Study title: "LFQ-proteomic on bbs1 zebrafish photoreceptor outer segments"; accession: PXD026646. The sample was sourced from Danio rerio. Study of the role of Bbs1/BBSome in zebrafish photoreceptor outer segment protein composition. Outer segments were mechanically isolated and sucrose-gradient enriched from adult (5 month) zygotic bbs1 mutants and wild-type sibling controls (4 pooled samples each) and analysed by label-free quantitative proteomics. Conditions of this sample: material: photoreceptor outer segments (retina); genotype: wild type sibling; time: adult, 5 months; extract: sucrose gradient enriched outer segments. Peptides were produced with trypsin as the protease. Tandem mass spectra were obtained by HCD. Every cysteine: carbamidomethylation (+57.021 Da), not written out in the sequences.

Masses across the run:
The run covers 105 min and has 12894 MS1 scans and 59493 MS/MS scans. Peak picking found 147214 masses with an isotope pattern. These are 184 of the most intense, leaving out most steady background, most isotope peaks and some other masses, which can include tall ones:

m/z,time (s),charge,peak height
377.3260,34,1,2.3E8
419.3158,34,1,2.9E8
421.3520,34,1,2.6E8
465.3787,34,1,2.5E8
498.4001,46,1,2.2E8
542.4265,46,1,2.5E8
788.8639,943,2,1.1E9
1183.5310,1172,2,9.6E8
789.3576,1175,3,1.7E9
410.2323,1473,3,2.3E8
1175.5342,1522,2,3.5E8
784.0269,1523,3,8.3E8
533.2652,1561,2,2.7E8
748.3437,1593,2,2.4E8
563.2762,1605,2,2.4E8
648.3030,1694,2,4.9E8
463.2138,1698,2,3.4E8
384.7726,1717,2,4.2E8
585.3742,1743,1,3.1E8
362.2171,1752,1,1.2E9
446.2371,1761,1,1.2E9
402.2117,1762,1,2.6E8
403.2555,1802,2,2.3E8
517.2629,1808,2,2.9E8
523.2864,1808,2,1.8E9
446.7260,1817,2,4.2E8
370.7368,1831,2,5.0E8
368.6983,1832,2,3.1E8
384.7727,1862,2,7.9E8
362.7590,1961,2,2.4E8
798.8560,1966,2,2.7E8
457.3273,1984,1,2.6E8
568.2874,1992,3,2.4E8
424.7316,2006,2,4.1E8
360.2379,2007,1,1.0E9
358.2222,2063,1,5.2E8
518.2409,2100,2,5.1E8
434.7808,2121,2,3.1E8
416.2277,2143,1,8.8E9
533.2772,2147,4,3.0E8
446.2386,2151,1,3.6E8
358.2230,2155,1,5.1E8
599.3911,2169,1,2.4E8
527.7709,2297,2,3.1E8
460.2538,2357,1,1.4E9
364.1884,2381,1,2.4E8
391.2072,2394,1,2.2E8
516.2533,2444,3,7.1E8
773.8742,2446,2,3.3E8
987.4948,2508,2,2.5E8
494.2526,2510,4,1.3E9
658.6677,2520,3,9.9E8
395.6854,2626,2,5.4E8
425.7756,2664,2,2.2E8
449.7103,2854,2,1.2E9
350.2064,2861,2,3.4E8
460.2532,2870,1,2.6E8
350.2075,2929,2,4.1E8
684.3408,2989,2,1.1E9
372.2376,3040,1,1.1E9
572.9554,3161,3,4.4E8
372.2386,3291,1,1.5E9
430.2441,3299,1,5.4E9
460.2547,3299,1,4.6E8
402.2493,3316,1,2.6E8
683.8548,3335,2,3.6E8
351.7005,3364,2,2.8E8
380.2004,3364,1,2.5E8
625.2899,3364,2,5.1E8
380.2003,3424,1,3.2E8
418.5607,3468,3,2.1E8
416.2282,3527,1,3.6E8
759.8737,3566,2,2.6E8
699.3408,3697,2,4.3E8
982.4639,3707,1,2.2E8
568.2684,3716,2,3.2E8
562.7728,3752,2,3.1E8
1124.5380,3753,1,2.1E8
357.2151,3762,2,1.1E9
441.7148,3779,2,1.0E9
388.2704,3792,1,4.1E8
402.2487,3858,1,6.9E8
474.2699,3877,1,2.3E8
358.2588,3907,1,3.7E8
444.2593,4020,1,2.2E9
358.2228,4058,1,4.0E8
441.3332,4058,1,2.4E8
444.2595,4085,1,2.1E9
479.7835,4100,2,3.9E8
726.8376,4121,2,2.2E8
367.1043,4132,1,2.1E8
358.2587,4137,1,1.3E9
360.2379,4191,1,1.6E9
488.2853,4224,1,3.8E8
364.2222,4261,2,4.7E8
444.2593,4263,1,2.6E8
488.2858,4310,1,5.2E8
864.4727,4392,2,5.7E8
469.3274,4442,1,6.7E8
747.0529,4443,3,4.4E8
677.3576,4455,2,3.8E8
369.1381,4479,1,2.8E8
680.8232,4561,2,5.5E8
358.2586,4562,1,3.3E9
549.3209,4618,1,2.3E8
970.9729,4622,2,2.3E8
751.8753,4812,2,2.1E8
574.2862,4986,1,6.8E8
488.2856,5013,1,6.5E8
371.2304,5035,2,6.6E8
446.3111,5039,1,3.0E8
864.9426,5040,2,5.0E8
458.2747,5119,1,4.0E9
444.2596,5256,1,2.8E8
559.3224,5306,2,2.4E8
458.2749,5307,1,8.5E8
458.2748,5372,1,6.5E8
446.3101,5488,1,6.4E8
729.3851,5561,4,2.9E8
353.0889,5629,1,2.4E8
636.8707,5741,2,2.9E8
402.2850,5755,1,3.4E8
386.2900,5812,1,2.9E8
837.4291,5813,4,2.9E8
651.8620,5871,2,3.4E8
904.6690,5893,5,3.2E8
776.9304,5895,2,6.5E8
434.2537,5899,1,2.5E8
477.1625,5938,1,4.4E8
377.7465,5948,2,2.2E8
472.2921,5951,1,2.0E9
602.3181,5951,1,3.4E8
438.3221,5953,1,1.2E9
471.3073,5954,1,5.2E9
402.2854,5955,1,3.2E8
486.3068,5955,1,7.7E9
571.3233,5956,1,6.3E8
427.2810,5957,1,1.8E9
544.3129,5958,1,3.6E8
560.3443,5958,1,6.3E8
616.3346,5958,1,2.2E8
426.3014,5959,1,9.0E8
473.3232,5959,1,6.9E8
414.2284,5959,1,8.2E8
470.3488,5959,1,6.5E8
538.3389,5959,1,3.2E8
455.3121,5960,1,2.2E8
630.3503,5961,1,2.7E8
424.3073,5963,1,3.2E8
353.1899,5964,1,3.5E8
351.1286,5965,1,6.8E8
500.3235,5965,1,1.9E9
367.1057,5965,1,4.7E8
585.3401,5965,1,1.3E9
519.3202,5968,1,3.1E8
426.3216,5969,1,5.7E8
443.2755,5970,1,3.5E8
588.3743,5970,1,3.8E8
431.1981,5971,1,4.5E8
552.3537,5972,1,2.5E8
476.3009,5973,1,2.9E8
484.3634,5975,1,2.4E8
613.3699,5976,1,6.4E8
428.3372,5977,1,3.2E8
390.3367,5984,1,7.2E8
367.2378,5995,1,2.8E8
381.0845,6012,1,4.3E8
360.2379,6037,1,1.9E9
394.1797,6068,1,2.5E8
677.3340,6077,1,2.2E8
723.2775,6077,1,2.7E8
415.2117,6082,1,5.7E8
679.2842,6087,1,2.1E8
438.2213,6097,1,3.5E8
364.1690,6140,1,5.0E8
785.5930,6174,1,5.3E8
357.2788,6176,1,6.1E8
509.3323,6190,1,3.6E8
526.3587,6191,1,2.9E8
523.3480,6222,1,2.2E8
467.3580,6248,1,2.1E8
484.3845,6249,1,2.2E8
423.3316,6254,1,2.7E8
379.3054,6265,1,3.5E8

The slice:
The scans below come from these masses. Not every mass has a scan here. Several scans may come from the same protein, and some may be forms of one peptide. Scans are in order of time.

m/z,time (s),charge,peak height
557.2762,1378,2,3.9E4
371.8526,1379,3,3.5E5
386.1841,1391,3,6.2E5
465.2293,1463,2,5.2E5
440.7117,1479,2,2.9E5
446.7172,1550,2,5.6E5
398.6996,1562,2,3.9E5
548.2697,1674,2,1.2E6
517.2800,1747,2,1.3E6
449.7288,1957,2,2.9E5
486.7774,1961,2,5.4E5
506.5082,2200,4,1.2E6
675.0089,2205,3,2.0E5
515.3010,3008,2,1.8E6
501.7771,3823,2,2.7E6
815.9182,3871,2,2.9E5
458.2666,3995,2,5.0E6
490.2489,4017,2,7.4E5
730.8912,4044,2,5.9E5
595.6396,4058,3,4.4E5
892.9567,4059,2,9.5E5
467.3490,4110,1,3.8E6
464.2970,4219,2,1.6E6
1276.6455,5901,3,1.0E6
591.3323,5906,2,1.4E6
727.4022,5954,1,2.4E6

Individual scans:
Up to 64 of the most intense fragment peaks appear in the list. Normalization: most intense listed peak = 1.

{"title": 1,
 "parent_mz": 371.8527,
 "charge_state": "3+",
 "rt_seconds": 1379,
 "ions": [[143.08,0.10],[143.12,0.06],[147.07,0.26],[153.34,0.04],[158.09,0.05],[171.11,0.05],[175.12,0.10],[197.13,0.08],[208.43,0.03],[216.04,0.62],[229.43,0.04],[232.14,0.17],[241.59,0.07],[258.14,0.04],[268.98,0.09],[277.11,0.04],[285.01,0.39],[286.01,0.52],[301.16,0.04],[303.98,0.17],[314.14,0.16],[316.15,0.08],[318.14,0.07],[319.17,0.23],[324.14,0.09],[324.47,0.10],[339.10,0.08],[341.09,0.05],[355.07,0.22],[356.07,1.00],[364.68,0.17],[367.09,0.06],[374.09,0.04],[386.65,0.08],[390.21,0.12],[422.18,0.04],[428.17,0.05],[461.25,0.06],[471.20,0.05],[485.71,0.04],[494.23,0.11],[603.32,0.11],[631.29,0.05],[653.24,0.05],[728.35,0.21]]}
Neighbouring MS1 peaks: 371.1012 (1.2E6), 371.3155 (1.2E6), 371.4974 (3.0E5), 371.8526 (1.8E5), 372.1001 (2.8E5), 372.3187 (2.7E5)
Marked peaks: y1 (175.12), y2 (232.14), y4 (494.23), y5 (631.29), y5 2+ (316.15), y6 (728.35), y6 2+ (364.68), b2 (171.11), y1-NH3 (158.09), a2 (143.12)
First choice: VATNPHFDGR (99%)

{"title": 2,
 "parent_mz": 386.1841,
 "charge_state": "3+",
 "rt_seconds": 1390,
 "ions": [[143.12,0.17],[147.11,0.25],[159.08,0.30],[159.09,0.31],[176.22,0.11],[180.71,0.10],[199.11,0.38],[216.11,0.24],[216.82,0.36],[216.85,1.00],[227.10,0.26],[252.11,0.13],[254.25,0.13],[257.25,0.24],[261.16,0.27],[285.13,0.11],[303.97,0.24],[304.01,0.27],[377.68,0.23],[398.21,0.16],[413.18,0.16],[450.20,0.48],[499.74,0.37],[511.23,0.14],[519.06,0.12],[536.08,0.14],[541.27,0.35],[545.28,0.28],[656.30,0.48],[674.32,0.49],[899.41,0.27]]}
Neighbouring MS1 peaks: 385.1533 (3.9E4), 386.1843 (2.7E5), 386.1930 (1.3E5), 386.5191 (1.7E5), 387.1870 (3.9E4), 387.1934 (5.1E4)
Marked peaks: y1 (147.11), y4 (541.27), y5 (656.30), y7 (899.41), y7 2+ (450.20), y8 2+ (499.74), b2 (159.08), y6-NH3 2+ (413.18), immonium W (159.09)
First choice: SAVGWDHQEK (99%)

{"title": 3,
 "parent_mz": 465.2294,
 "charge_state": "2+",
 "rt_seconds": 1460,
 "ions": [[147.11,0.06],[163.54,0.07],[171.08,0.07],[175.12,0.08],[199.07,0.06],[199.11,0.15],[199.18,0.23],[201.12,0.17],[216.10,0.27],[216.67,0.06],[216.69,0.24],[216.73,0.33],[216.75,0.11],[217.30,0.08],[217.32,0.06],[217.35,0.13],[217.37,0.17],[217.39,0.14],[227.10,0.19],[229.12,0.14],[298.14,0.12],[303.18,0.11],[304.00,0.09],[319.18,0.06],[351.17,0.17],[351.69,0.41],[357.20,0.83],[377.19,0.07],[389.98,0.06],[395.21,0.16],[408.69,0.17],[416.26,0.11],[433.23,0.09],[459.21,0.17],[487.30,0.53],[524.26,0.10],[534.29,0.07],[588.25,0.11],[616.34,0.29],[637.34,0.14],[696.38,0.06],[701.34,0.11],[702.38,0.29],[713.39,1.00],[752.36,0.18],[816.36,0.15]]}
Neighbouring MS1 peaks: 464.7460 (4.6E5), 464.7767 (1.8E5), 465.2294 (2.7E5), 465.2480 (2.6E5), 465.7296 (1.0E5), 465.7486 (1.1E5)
Marked peaks: y1 (175.12), y3 (459.21), y4 (588.25), y5 (701.34), y5 2+ (351.17), y6 (816.36), y6 2+ (408.69), b2 (229.12), y3-CH4SO (395.21), y4-CH4SO (524.26), y5-CH4SO (637.34), y5-CH4SO 2+ (319.18), y6-CH4SO (752.36), a2 (201.12), precursor-CH4SO 2+ (433.23)
First choice: IDLEHM[+15.9949]R (90%)
Probably co-isolated: TNPEAIAGR, 2+, precursor 464.75. Ions: b2 (216.10), y3 (303.18), y4 (416.26), y5 (487.30), y6 (616.34), y7 (713.39)

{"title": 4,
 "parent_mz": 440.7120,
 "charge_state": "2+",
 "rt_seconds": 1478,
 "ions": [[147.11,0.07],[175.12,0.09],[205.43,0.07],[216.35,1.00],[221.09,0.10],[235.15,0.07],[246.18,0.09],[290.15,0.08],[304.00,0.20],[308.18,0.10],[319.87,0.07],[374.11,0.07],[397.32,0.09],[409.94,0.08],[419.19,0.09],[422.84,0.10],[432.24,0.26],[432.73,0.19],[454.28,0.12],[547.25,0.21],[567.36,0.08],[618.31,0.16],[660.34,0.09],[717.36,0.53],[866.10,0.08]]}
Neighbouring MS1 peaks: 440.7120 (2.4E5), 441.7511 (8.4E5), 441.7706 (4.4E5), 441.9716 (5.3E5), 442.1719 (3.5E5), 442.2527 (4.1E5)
Marked peaks: y1 (175.12), y2 (290.15), y3 (419.19), y4 (547.25), y5 (660.34), y6 (717.36), b2 (221.09)
First choice: YGLQEDR (99%)

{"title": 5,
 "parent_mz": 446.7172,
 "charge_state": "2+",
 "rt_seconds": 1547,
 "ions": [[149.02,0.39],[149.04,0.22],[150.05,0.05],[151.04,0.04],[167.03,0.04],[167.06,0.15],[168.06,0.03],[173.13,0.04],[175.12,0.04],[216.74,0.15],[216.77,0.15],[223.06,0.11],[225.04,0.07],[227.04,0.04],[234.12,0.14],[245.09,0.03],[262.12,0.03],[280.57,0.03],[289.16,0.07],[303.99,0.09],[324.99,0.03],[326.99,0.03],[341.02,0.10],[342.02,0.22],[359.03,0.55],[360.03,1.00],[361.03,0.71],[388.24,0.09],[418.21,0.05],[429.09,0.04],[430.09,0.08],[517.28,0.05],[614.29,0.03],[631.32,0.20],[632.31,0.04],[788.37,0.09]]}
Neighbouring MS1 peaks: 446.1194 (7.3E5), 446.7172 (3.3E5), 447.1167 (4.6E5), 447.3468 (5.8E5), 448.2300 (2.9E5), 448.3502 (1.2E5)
Marked peaks: y1 (175.12), y2 (289.16), y3 (418.21), y4 (517.28), y5 (631.32), b2 (262.12), y5-NH3 (614.29), b2-NH3 (245.09), a2 (234.12)
First choice: NFNVENR (90%)

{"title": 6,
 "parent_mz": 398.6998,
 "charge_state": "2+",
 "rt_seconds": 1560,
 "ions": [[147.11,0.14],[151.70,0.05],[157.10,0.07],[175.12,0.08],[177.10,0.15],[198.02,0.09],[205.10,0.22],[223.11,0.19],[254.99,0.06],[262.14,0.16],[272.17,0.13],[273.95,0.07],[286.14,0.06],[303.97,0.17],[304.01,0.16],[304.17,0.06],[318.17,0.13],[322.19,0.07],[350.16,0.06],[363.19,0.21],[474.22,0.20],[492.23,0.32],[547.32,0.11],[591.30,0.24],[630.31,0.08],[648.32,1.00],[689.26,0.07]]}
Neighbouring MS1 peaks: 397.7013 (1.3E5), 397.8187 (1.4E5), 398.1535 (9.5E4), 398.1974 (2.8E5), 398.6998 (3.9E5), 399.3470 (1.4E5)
Marked peaks: y1 (147.11), y2 (262.14), y3 (363.19), y4 (492.23), y5 (591.30), y6 (648.32), b2 (205.10), b3 (304.17), y4-H2O (474.22), y6-H2O (630.31), a2 (177.10), GV internal (157.10), GVE internal (286.14)
First choice: FGVETDK as its M+1 isotope (99%)

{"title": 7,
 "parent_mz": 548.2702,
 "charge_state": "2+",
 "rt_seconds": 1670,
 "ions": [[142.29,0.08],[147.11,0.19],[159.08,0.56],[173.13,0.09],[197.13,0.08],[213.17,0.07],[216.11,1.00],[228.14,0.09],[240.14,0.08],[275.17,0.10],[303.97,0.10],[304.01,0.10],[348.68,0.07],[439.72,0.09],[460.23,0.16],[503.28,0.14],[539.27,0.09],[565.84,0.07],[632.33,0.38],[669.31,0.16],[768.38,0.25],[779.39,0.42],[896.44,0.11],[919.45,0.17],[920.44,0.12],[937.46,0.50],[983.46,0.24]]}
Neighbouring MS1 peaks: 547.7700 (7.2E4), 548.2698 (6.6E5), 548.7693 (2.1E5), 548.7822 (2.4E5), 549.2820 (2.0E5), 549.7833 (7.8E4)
Marked peaks: y1 (147.11), y2 (275.17), y4 (503.28), y5 (632.33), y6 (779.39), y8 (937.46), b2 (159.08), y8-H2O (919.45), y8-NH3 (920.44), y8-H2O 2+ (460.23), precursor-H2O 2+ (539.27), VQ internal (228.14)
First choice: SAGTFEEVQK (99%)

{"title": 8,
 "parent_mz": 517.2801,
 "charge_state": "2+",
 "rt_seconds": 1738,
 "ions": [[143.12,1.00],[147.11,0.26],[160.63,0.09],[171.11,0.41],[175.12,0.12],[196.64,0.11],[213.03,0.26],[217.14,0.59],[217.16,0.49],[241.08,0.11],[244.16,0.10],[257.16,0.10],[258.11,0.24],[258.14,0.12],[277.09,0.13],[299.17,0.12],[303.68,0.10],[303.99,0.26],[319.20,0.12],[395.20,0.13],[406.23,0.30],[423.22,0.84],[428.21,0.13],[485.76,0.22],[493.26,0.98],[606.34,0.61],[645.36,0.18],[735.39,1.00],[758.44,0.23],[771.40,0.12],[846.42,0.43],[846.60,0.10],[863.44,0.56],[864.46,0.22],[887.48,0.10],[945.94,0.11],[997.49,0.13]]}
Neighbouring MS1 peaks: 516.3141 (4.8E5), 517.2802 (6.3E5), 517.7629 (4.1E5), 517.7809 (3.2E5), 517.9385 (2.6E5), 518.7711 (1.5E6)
Marked peaks: y1 (147.11), y3 (319.20), y4 (406.23), y5 (493.26), y6 (606.34), y6 2+ (303.68), y7 (735.39), y8 (863.44), b2 (171.11), b3 (299.17), b4 (428.21), y8-NH3 (846.42), y8-H2O 2+ (423.22), a2 (143.12), QE internal (258.11)
First choice: GLQEISSTAK (99%)

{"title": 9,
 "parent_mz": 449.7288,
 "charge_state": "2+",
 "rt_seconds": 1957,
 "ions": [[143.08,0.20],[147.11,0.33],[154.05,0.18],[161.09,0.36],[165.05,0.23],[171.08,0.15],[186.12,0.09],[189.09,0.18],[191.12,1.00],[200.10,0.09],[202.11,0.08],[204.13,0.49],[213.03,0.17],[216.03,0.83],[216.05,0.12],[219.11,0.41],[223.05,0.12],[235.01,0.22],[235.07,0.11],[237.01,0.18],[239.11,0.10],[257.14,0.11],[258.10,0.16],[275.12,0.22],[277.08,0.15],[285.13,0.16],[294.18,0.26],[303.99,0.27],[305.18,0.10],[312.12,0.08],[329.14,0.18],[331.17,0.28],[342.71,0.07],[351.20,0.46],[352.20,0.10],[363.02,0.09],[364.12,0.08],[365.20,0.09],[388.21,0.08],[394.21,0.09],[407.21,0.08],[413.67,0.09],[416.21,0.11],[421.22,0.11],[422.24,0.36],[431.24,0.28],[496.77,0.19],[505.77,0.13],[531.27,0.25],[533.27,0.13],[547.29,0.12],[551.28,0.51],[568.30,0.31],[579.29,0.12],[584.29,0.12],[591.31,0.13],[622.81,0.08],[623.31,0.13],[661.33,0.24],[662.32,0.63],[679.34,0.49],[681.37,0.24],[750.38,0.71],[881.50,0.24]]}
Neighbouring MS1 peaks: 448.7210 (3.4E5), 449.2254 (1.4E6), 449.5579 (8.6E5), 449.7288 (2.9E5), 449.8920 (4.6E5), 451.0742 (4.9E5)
Marked peaks: y1 (147.11), y2 (204.13), y3 (351.20), y4 (422.24), y5 (551.28), y6 (679.34), y7 (750.38), b2 (219.11), y2-H2O (186.12), y5-H2O (533.27), y6-H2O (661.33), y6-NH3 (662.32), y6-H2O 2+ (331.17), a2 (191.12), AQ internal (200.10), AQE internal (329.14)
First choice: FAQEAFGK as its M+1 isotope (99%)

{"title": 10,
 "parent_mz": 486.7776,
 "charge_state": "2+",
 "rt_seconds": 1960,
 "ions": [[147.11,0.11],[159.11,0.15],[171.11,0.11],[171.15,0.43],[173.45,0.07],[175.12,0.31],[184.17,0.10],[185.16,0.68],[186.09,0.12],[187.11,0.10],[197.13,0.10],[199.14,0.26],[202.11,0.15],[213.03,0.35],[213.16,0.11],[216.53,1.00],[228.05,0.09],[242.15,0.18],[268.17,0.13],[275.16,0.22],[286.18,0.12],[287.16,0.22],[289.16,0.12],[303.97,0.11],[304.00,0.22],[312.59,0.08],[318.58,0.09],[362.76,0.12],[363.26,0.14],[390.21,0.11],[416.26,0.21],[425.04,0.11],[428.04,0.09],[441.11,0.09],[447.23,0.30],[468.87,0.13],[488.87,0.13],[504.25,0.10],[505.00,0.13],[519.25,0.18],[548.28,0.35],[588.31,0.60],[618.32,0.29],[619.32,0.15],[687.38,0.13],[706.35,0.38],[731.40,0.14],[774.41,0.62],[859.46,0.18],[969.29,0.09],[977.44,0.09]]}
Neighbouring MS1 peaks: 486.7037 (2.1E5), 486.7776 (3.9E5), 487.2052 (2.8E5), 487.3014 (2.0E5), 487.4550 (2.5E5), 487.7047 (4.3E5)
Marked peaks: y1 (175.12), y4 (519.25), y5 (618.32), y6 (731.40), y8 (859.46), b2 (171.11), b3 (242.15)
First choice: LGALVQSER (90%)

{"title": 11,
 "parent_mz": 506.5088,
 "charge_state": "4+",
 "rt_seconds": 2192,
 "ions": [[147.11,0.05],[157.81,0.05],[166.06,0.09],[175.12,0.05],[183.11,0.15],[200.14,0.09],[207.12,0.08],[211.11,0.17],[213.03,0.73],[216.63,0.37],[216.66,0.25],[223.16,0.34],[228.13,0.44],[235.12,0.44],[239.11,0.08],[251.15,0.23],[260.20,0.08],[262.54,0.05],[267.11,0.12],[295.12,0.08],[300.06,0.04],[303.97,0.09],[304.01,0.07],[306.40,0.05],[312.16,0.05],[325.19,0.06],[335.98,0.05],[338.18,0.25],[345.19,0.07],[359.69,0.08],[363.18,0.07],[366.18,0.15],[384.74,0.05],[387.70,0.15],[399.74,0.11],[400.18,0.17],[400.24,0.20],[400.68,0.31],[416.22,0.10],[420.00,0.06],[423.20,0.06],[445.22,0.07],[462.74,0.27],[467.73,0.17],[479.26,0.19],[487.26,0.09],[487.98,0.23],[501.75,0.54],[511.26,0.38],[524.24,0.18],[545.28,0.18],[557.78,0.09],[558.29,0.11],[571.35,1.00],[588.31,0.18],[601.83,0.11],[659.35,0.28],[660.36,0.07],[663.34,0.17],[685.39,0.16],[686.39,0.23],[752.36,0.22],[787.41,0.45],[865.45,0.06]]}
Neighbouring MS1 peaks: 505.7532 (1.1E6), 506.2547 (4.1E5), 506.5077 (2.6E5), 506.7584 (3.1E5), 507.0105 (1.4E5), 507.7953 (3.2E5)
Marked peaks: y1 (175.12), y4 (416.22), y5 (487.26), y6 (588.31), y7 (659.35), y8 (787.41), y9 2+ (462.74), y10 2+ (511.26), b2 (251.15), b4 (479.26), b7 2+ (387.70), b9 2+ (501.75), a2 (223.16), PHQ internal (363.18), HGLD internal (423.20)
First choice: HILDTHGLDPHQATASGPR (99%)

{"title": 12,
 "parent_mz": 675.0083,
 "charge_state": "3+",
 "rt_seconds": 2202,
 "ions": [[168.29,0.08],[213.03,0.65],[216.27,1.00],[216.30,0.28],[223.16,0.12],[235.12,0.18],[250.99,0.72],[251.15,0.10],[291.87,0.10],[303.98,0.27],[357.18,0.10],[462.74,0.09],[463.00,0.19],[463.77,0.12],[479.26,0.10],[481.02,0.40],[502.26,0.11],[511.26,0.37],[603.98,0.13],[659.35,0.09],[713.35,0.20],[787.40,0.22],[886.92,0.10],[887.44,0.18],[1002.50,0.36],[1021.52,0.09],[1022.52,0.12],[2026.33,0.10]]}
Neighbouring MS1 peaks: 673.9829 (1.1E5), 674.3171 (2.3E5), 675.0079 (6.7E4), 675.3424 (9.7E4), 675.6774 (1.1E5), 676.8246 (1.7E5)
The same neutral mass as scan 11, in a different charge state and at about the same time. The peaks in common include that scan's b2, b4, y7, y8, y9 2+ and y10 2+.
Marked peaks: y7 (659.35), y8 (787.40), y9 2+ (462.74), y10 (1021.52), y10 2+ (511.26), y17 2+ (886.92), b2 (251.15), b4 (479.26), b9 (1002.50), y10-H2O 2+ (502.26), y14-H2O 2+ (713.35), a2 (223.16)
First choice: HILDTHGLDPHQATASGPR (90%)

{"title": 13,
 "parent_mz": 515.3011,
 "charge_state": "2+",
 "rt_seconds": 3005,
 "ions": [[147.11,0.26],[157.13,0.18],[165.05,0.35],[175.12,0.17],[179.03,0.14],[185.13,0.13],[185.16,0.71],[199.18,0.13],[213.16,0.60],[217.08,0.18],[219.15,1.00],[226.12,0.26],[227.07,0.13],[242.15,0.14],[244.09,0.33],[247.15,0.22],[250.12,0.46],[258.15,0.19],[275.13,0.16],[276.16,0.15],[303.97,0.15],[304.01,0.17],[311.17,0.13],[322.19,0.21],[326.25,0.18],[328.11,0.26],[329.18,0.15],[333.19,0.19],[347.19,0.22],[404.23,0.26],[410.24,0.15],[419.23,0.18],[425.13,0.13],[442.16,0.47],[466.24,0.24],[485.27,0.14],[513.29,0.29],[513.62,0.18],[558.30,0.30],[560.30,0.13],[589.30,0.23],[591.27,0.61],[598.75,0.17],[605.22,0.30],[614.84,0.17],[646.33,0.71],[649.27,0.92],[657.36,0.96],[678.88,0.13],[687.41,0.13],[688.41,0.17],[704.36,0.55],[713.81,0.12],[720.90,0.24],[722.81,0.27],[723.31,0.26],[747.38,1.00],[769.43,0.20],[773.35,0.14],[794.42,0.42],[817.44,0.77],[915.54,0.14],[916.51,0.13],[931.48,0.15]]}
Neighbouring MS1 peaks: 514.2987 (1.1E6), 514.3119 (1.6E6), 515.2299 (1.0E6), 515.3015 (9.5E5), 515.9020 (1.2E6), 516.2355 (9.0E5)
Marked peaks: y1 (147.11), y5 (419.23), y7 (591.27), y8 (704.36), y9 (817.44), y10 (916.51), b2 (213.16), b3 (326.25), a2 (185.16), DGA internal (244.09)
First choice: IVLLGDGASGK (95%)

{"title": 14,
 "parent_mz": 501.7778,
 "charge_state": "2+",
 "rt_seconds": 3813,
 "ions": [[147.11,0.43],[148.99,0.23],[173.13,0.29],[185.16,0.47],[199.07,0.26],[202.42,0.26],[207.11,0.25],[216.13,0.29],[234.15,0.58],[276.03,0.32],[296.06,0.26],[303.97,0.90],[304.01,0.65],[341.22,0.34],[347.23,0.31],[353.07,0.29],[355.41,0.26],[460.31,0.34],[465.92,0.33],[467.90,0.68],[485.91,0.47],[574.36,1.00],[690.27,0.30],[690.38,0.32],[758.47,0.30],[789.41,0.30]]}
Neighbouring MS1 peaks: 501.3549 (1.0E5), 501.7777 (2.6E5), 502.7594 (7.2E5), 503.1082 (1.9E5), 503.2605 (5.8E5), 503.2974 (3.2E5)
Marked peaks: y1 (147.11), y2 (234.15), y3 (347.23), y4 (460.31), y5 (574.36), y7 (758.47), y2-H2O (216.13), LNL internal (341.22)
First choice: EDALNLLSK (99%)

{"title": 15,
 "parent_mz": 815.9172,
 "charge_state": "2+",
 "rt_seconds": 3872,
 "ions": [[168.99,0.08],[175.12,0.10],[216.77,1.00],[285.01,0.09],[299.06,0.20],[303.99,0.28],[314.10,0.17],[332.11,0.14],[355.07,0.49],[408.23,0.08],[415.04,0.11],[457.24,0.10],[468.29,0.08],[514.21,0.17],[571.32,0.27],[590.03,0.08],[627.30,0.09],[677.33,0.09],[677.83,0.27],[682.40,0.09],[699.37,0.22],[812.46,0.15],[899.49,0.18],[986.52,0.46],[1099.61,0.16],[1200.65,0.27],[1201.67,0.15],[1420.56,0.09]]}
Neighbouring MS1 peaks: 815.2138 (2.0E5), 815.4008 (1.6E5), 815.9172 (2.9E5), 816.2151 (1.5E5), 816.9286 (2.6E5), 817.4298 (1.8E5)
Marked peaks: y1 (175.12), y5 (571.32), y6 (699.37), y7 (812.46), y8 (899.49), y9 (986.52), y10 (1099.61), y11 (1200.65), b3 (332.11), y4-NH3 (457.24), b3-H2O (314.10), b5-H2O (514.21), b6-H2O (627.30)
First choice: DSEVTISSIQPIGER (99%)

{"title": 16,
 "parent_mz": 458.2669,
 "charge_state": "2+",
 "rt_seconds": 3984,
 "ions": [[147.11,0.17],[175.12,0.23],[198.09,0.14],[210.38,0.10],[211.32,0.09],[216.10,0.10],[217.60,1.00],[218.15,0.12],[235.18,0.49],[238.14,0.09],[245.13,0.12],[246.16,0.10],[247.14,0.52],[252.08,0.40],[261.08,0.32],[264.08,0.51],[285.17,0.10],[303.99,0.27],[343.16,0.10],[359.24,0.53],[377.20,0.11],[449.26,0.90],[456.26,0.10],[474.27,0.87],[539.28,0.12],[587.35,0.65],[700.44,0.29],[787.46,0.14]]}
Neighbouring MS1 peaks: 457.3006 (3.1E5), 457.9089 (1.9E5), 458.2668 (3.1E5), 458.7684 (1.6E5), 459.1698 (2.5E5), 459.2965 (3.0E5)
Marked peaks: y1 (175.12), y2 (246.16), y3 (359.24), y4 (474.27), y5 (587.35), y6 (700.44), y7 (787.46), b2 (216.10), y4-H2O (456.26), b2-H2O (198.09), b5-H2O (539.28), precursor-H2O 2+ (449.26)
First choice: QSLLDLAR (99%)

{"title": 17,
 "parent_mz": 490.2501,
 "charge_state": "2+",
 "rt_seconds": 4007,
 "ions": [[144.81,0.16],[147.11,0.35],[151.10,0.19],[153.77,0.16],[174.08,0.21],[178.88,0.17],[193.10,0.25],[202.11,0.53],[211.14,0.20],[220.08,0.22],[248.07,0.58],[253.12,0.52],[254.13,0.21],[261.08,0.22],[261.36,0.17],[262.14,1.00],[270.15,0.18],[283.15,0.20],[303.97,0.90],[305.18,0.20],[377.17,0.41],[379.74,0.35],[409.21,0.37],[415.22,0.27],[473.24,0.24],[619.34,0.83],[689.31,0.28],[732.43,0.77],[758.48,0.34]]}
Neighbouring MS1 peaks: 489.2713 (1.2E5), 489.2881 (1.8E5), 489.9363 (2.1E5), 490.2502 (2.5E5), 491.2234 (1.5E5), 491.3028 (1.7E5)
Marked peaks: y1 (147.11), y2 (262.14), y3 (409.21), y5 (619.34), y6 (732.43), b2 (248.07), a2 (220.08), PLFD internal (473.24)
First choice: SCLPLFDK (99%)

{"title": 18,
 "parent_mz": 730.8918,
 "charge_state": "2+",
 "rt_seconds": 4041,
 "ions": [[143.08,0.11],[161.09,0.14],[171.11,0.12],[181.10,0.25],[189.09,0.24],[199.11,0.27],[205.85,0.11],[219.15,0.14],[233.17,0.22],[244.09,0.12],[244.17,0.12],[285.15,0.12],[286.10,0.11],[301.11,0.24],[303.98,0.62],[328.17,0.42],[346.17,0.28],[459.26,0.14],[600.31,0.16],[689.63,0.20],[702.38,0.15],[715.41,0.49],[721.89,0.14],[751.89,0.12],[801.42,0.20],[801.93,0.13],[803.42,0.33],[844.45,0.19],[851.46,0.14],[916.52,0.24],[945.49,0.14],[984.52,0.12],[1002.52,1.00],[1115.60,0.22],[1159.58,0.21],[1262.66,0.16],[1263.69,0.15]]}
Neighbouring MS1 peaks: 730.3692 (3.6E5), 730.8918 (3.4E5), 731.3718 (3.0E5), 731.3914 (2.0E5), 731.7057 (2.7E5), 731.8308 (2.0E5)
Marked peaks: y7 (715.41), y8 (844.45), y9 (945.49), y10 (1002.52), y11 (1115.60), y12 (1262.66), b2 (199.11), b3 (346.17), b4 (459.26), y10-H2O (984.52), b2-H2O (181.10), b3-H2O (328.17), a2 (171.11), precursor-H2O 2+ (721.89)
First choice: PTFIGTEPSLGVSR (90%)

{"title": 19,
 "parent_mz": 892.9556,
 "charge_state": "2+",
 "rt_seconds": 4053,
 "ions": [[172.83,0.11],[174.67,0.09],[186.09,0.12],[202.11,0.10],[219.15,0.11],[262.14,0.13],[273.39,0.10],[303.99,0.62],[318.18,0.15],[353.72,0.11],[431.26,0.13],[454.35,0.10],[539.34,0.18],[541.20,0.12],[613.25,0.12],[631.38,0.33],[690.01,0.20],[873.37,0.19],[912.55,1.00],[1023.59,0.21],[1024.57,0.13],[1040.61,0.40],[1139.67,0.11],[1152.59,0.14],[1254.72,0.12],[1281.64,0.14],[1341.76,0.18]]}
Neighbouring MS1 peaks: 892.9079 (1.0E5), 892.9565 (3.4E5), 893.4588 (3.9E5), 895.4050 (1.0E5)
Marked peaks: y3 (318.18), y4 (431.26), y6 (631.38), y9 (912.55), y10 (1040.61), y11 (1139.67), y12 (1254.72), y13 (1341.76), b2 (186.09), b8 (873.37), y10-NH3 (1023.59)
First choice: ANEESDVQPAISLIGNK (99%)

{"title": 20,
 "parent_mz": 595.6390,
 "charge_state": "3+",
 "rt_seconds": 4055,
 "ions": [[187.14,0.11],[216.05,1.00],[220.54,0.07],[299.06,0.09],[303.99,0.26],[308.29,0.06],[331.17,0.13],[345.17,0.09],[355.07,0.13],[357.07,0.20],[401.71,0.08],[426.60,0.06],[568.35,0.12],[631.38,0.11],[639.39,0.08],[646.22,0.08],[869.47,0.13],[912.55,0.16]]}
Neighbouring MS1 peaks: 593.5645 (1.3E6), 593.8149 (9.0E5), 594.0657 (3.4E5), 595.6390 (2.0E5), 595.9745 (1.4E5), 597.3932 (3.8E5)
Marked peaks: y6 (631.38), y9 (912.55), b6 (646.22)
First choice: ANEESDVQPAISLIGNK (60%) or anything else (40%)

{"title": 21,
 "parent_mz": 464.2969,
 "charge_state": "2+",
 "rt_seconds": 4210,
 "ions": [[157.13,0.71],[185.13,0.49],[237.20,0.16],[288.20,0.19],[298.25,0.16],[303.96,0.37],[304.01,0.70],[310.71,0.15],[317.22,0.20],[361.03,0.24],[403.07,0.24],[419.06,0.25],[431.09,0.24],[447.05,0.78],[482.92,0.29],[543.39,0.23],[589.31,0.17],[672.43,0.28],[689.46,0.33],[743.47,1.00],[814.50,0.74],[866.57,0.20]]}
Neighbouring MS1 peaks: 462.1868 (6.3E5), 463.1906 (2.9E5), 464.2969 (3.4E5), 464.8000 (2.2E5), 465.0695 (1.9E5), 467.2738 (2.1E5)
Marked peaks: y3 (317.22), y5 (543.39), y6 (672.43), y7 (743.47), y8 (814.50), b2 (185.13), a2 (157.13)
First choice: LAAEILGIK (99%)

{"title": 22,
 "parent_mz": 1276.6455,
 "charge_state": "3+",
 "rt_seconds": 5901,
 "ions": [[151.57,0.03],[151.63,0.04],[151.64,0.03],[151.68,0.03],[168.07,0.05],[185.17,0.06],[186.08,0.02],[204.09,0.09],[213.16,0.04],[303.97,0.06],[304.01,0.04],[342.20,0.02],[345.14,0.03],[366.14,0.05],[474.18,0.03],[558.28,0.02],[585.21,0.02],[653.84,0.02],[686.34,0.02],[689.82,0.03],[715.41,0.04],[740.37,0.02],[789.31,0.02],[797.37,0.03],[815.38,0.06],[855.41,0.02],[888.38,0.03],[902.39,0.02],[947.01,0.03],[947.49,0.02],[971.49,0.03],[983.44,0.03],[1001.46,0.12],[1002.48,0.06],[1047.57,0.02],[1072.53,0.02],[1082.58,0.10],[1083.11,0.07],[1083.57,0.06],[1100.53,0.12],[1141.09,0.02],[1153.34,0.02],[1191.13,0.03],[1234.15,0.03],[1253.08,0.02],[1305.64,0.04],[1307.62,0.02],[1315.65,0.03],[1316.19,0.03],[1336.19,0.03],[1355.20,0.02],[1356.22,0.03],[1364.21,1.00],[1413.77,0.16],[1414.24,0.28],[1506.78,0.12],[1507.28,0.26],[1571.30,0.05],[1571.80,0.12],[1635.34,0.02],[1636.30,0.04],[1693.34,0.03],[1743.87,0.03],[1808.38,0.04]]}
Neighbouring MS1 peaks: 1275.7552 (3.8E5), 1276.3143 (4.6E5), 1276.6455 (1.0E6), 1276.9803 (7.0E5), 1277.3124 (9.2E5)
Marked peaks: y7 (715.41), y17 2+ (947.01), y20 2+ (1082.58), y23 2+ (1234.15), y25 2+ (1364.21), y27 2+ (1506.78), y28 2+ (1571.30), y29 2+ (1635.34), b2 (213.16), b3 (342.20), b5 (558.28), b6 (686.34), b7 (815.38), b8 (1001.46), b9 (1100.53), y25-H2O 2+ (1355.20), b7-H2O (797.37), b8-H2O (983.44), a2 (185.17), TDQ internal (345.14), ETDQ internal (474.18), y27 2+ iso1 (1507.28), y28 2+ iso1 (1571.80)
First choice: LVETDQEWVPYSTDASLYIRPTFIGTEPSLGVSR as its M+1 isotope (90%)

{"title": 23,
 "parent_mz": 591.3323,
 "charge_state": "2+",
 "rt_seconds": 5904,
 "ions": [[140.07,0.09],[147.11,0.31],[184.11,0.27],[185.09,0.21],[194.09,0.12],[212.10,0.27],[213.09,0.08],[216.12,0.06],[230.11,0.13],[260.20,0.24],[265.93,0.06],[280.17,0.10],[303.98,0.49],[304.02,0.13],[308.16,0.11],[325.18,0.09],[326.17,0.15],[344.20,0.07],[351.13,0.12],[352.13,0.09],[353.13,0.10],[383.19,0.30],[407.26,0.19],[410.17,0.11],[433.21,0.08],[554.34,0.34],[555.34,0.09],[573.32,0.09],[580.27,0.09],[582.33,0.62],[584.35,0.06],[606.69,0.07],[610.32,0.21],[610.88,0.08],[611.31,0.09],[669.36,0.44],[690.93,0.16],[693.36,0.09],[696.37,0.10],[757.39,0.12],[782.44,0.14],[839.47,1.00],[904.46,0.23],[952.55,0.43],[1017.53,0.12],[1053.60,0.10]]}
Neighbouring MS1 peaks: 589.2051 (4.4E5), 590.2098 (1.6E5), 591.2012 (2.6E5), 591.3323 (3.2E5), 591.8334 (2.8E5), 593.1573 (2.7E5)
Marked peaks: y1 (147.11), y2 (260.20), y3 (407.26), y4 (554.34), y5 (669.36), y6 (782.44), y7 (839.47), y8 (952.55), y9 (1053.60), b2 (230.11), b2-H2O (212.10), b2-NH3 (213.09), b3-H2O (325.18), b3-NH3 (326.17), b4-NH3 (383.19), b6-H2O (610.32), b6-NH3 (611.31), b7-H2O (757.39), b8-H2O (904.46), b9-H2O (1017.53), precursor-H2O 2+ (582.33), DFF internal (410.17), GLDF internal (433.21)
First choice: QTIGLDFFLK (99%)

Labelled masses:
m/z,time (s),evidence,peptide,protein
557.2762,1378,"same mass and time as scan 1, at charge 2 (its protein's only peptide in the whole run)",VATNPHFDGR,atl1 (rests on one peptide)
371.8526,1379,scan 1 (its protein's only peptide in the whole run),VATNPHFDGR,atl1 (rests on one peptide)
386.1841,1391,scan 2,SAVGWDHQEK,cttn
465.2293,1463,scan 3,IDLEHM[+15.9949]R,rab28
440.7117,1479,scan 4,YGLQEDR,cttn
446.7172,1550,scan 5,NFNVENR,ndufaf4
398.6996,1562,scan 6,FGVETDK as its M+1 isotope,cttn
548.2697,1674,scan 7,SAGTFEEVQK,cttn
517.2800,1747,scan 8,GLQEISSTAK,pdhx
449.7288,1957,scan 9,FAQEAFGK as its M+1 isotope,rab28
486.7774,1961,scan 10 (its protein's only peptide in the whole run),LGALVQSER,iqsec1b (rests on one peptide)
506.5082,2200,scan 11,HILDTHGLDPHQATASGPR,pdhx
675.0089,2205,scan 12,HILDTHGLDPHQATASGPR,pdhx
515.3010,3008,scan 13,IVLLGDGASGK,rab28
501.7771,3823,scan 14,EDALNLLSK,pdhx
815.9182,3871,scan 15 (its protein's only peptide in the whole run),DSEVTISSIQPIGER,arfgap2 (rests on one peptide)
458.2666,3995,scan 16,QSLLDLAR,bcat2
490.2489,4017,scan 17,SCLPLFDK,bcat2
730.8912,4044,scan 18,PTFIGTEPSLGVSR,bcat2
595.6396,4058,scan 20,ANEESDVQPAISLIGNK (uncertain),"rab28, if the peptide is right"
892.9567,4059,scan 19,ANEESDVQPAISLIGNK,rab28
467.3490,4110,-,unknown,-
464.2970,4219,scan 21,LAAEILGIK,rab28
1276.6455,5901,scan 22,LVETDQEWVPYSTDASLYIRPTFIGTEPSLGVSR as its M+1 isotope,bcat2
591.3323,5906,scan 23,QTIGLDFFLK,rab28
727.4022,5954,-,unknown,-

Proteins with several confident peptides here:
- Scans 2, 4, 6 and 7: 4 peptides of Src substrate cortactin (cttn, A0AB13ABE6). These scans cover residues 124-130, 198-204, 245-254 and 282-291 of its 467 residues.
- Scans 3, 9, 13, 19, 21 and 23: 6 peptides of Ras-related protein Rab-28 (rab28, Q7ZVW0). These scans cover residues 15-25, 32-39, 43-52, 114-137 and 173-181 of its 221 residues. Scan 20 may belong here too.
- Scans 8, 11, 12 and 14: 3 peptides of Dihydrolipoamide acetyltransferase component of pyruvate dehydrogenase complex (pdhx, A0A8M2BI02). These scans cover residues 188-206, 212-220 and 369-378 of its 484 residues.
- Scans 16, 17, 18 and 22: 4 peptides of Branched-chain-amino-acid aminotransferase, mitochondrial isoform X1 (bcat2, A0AC58ILX1). These scans cover residues 228-235, 245-278 and 393-400 of its 487 residues.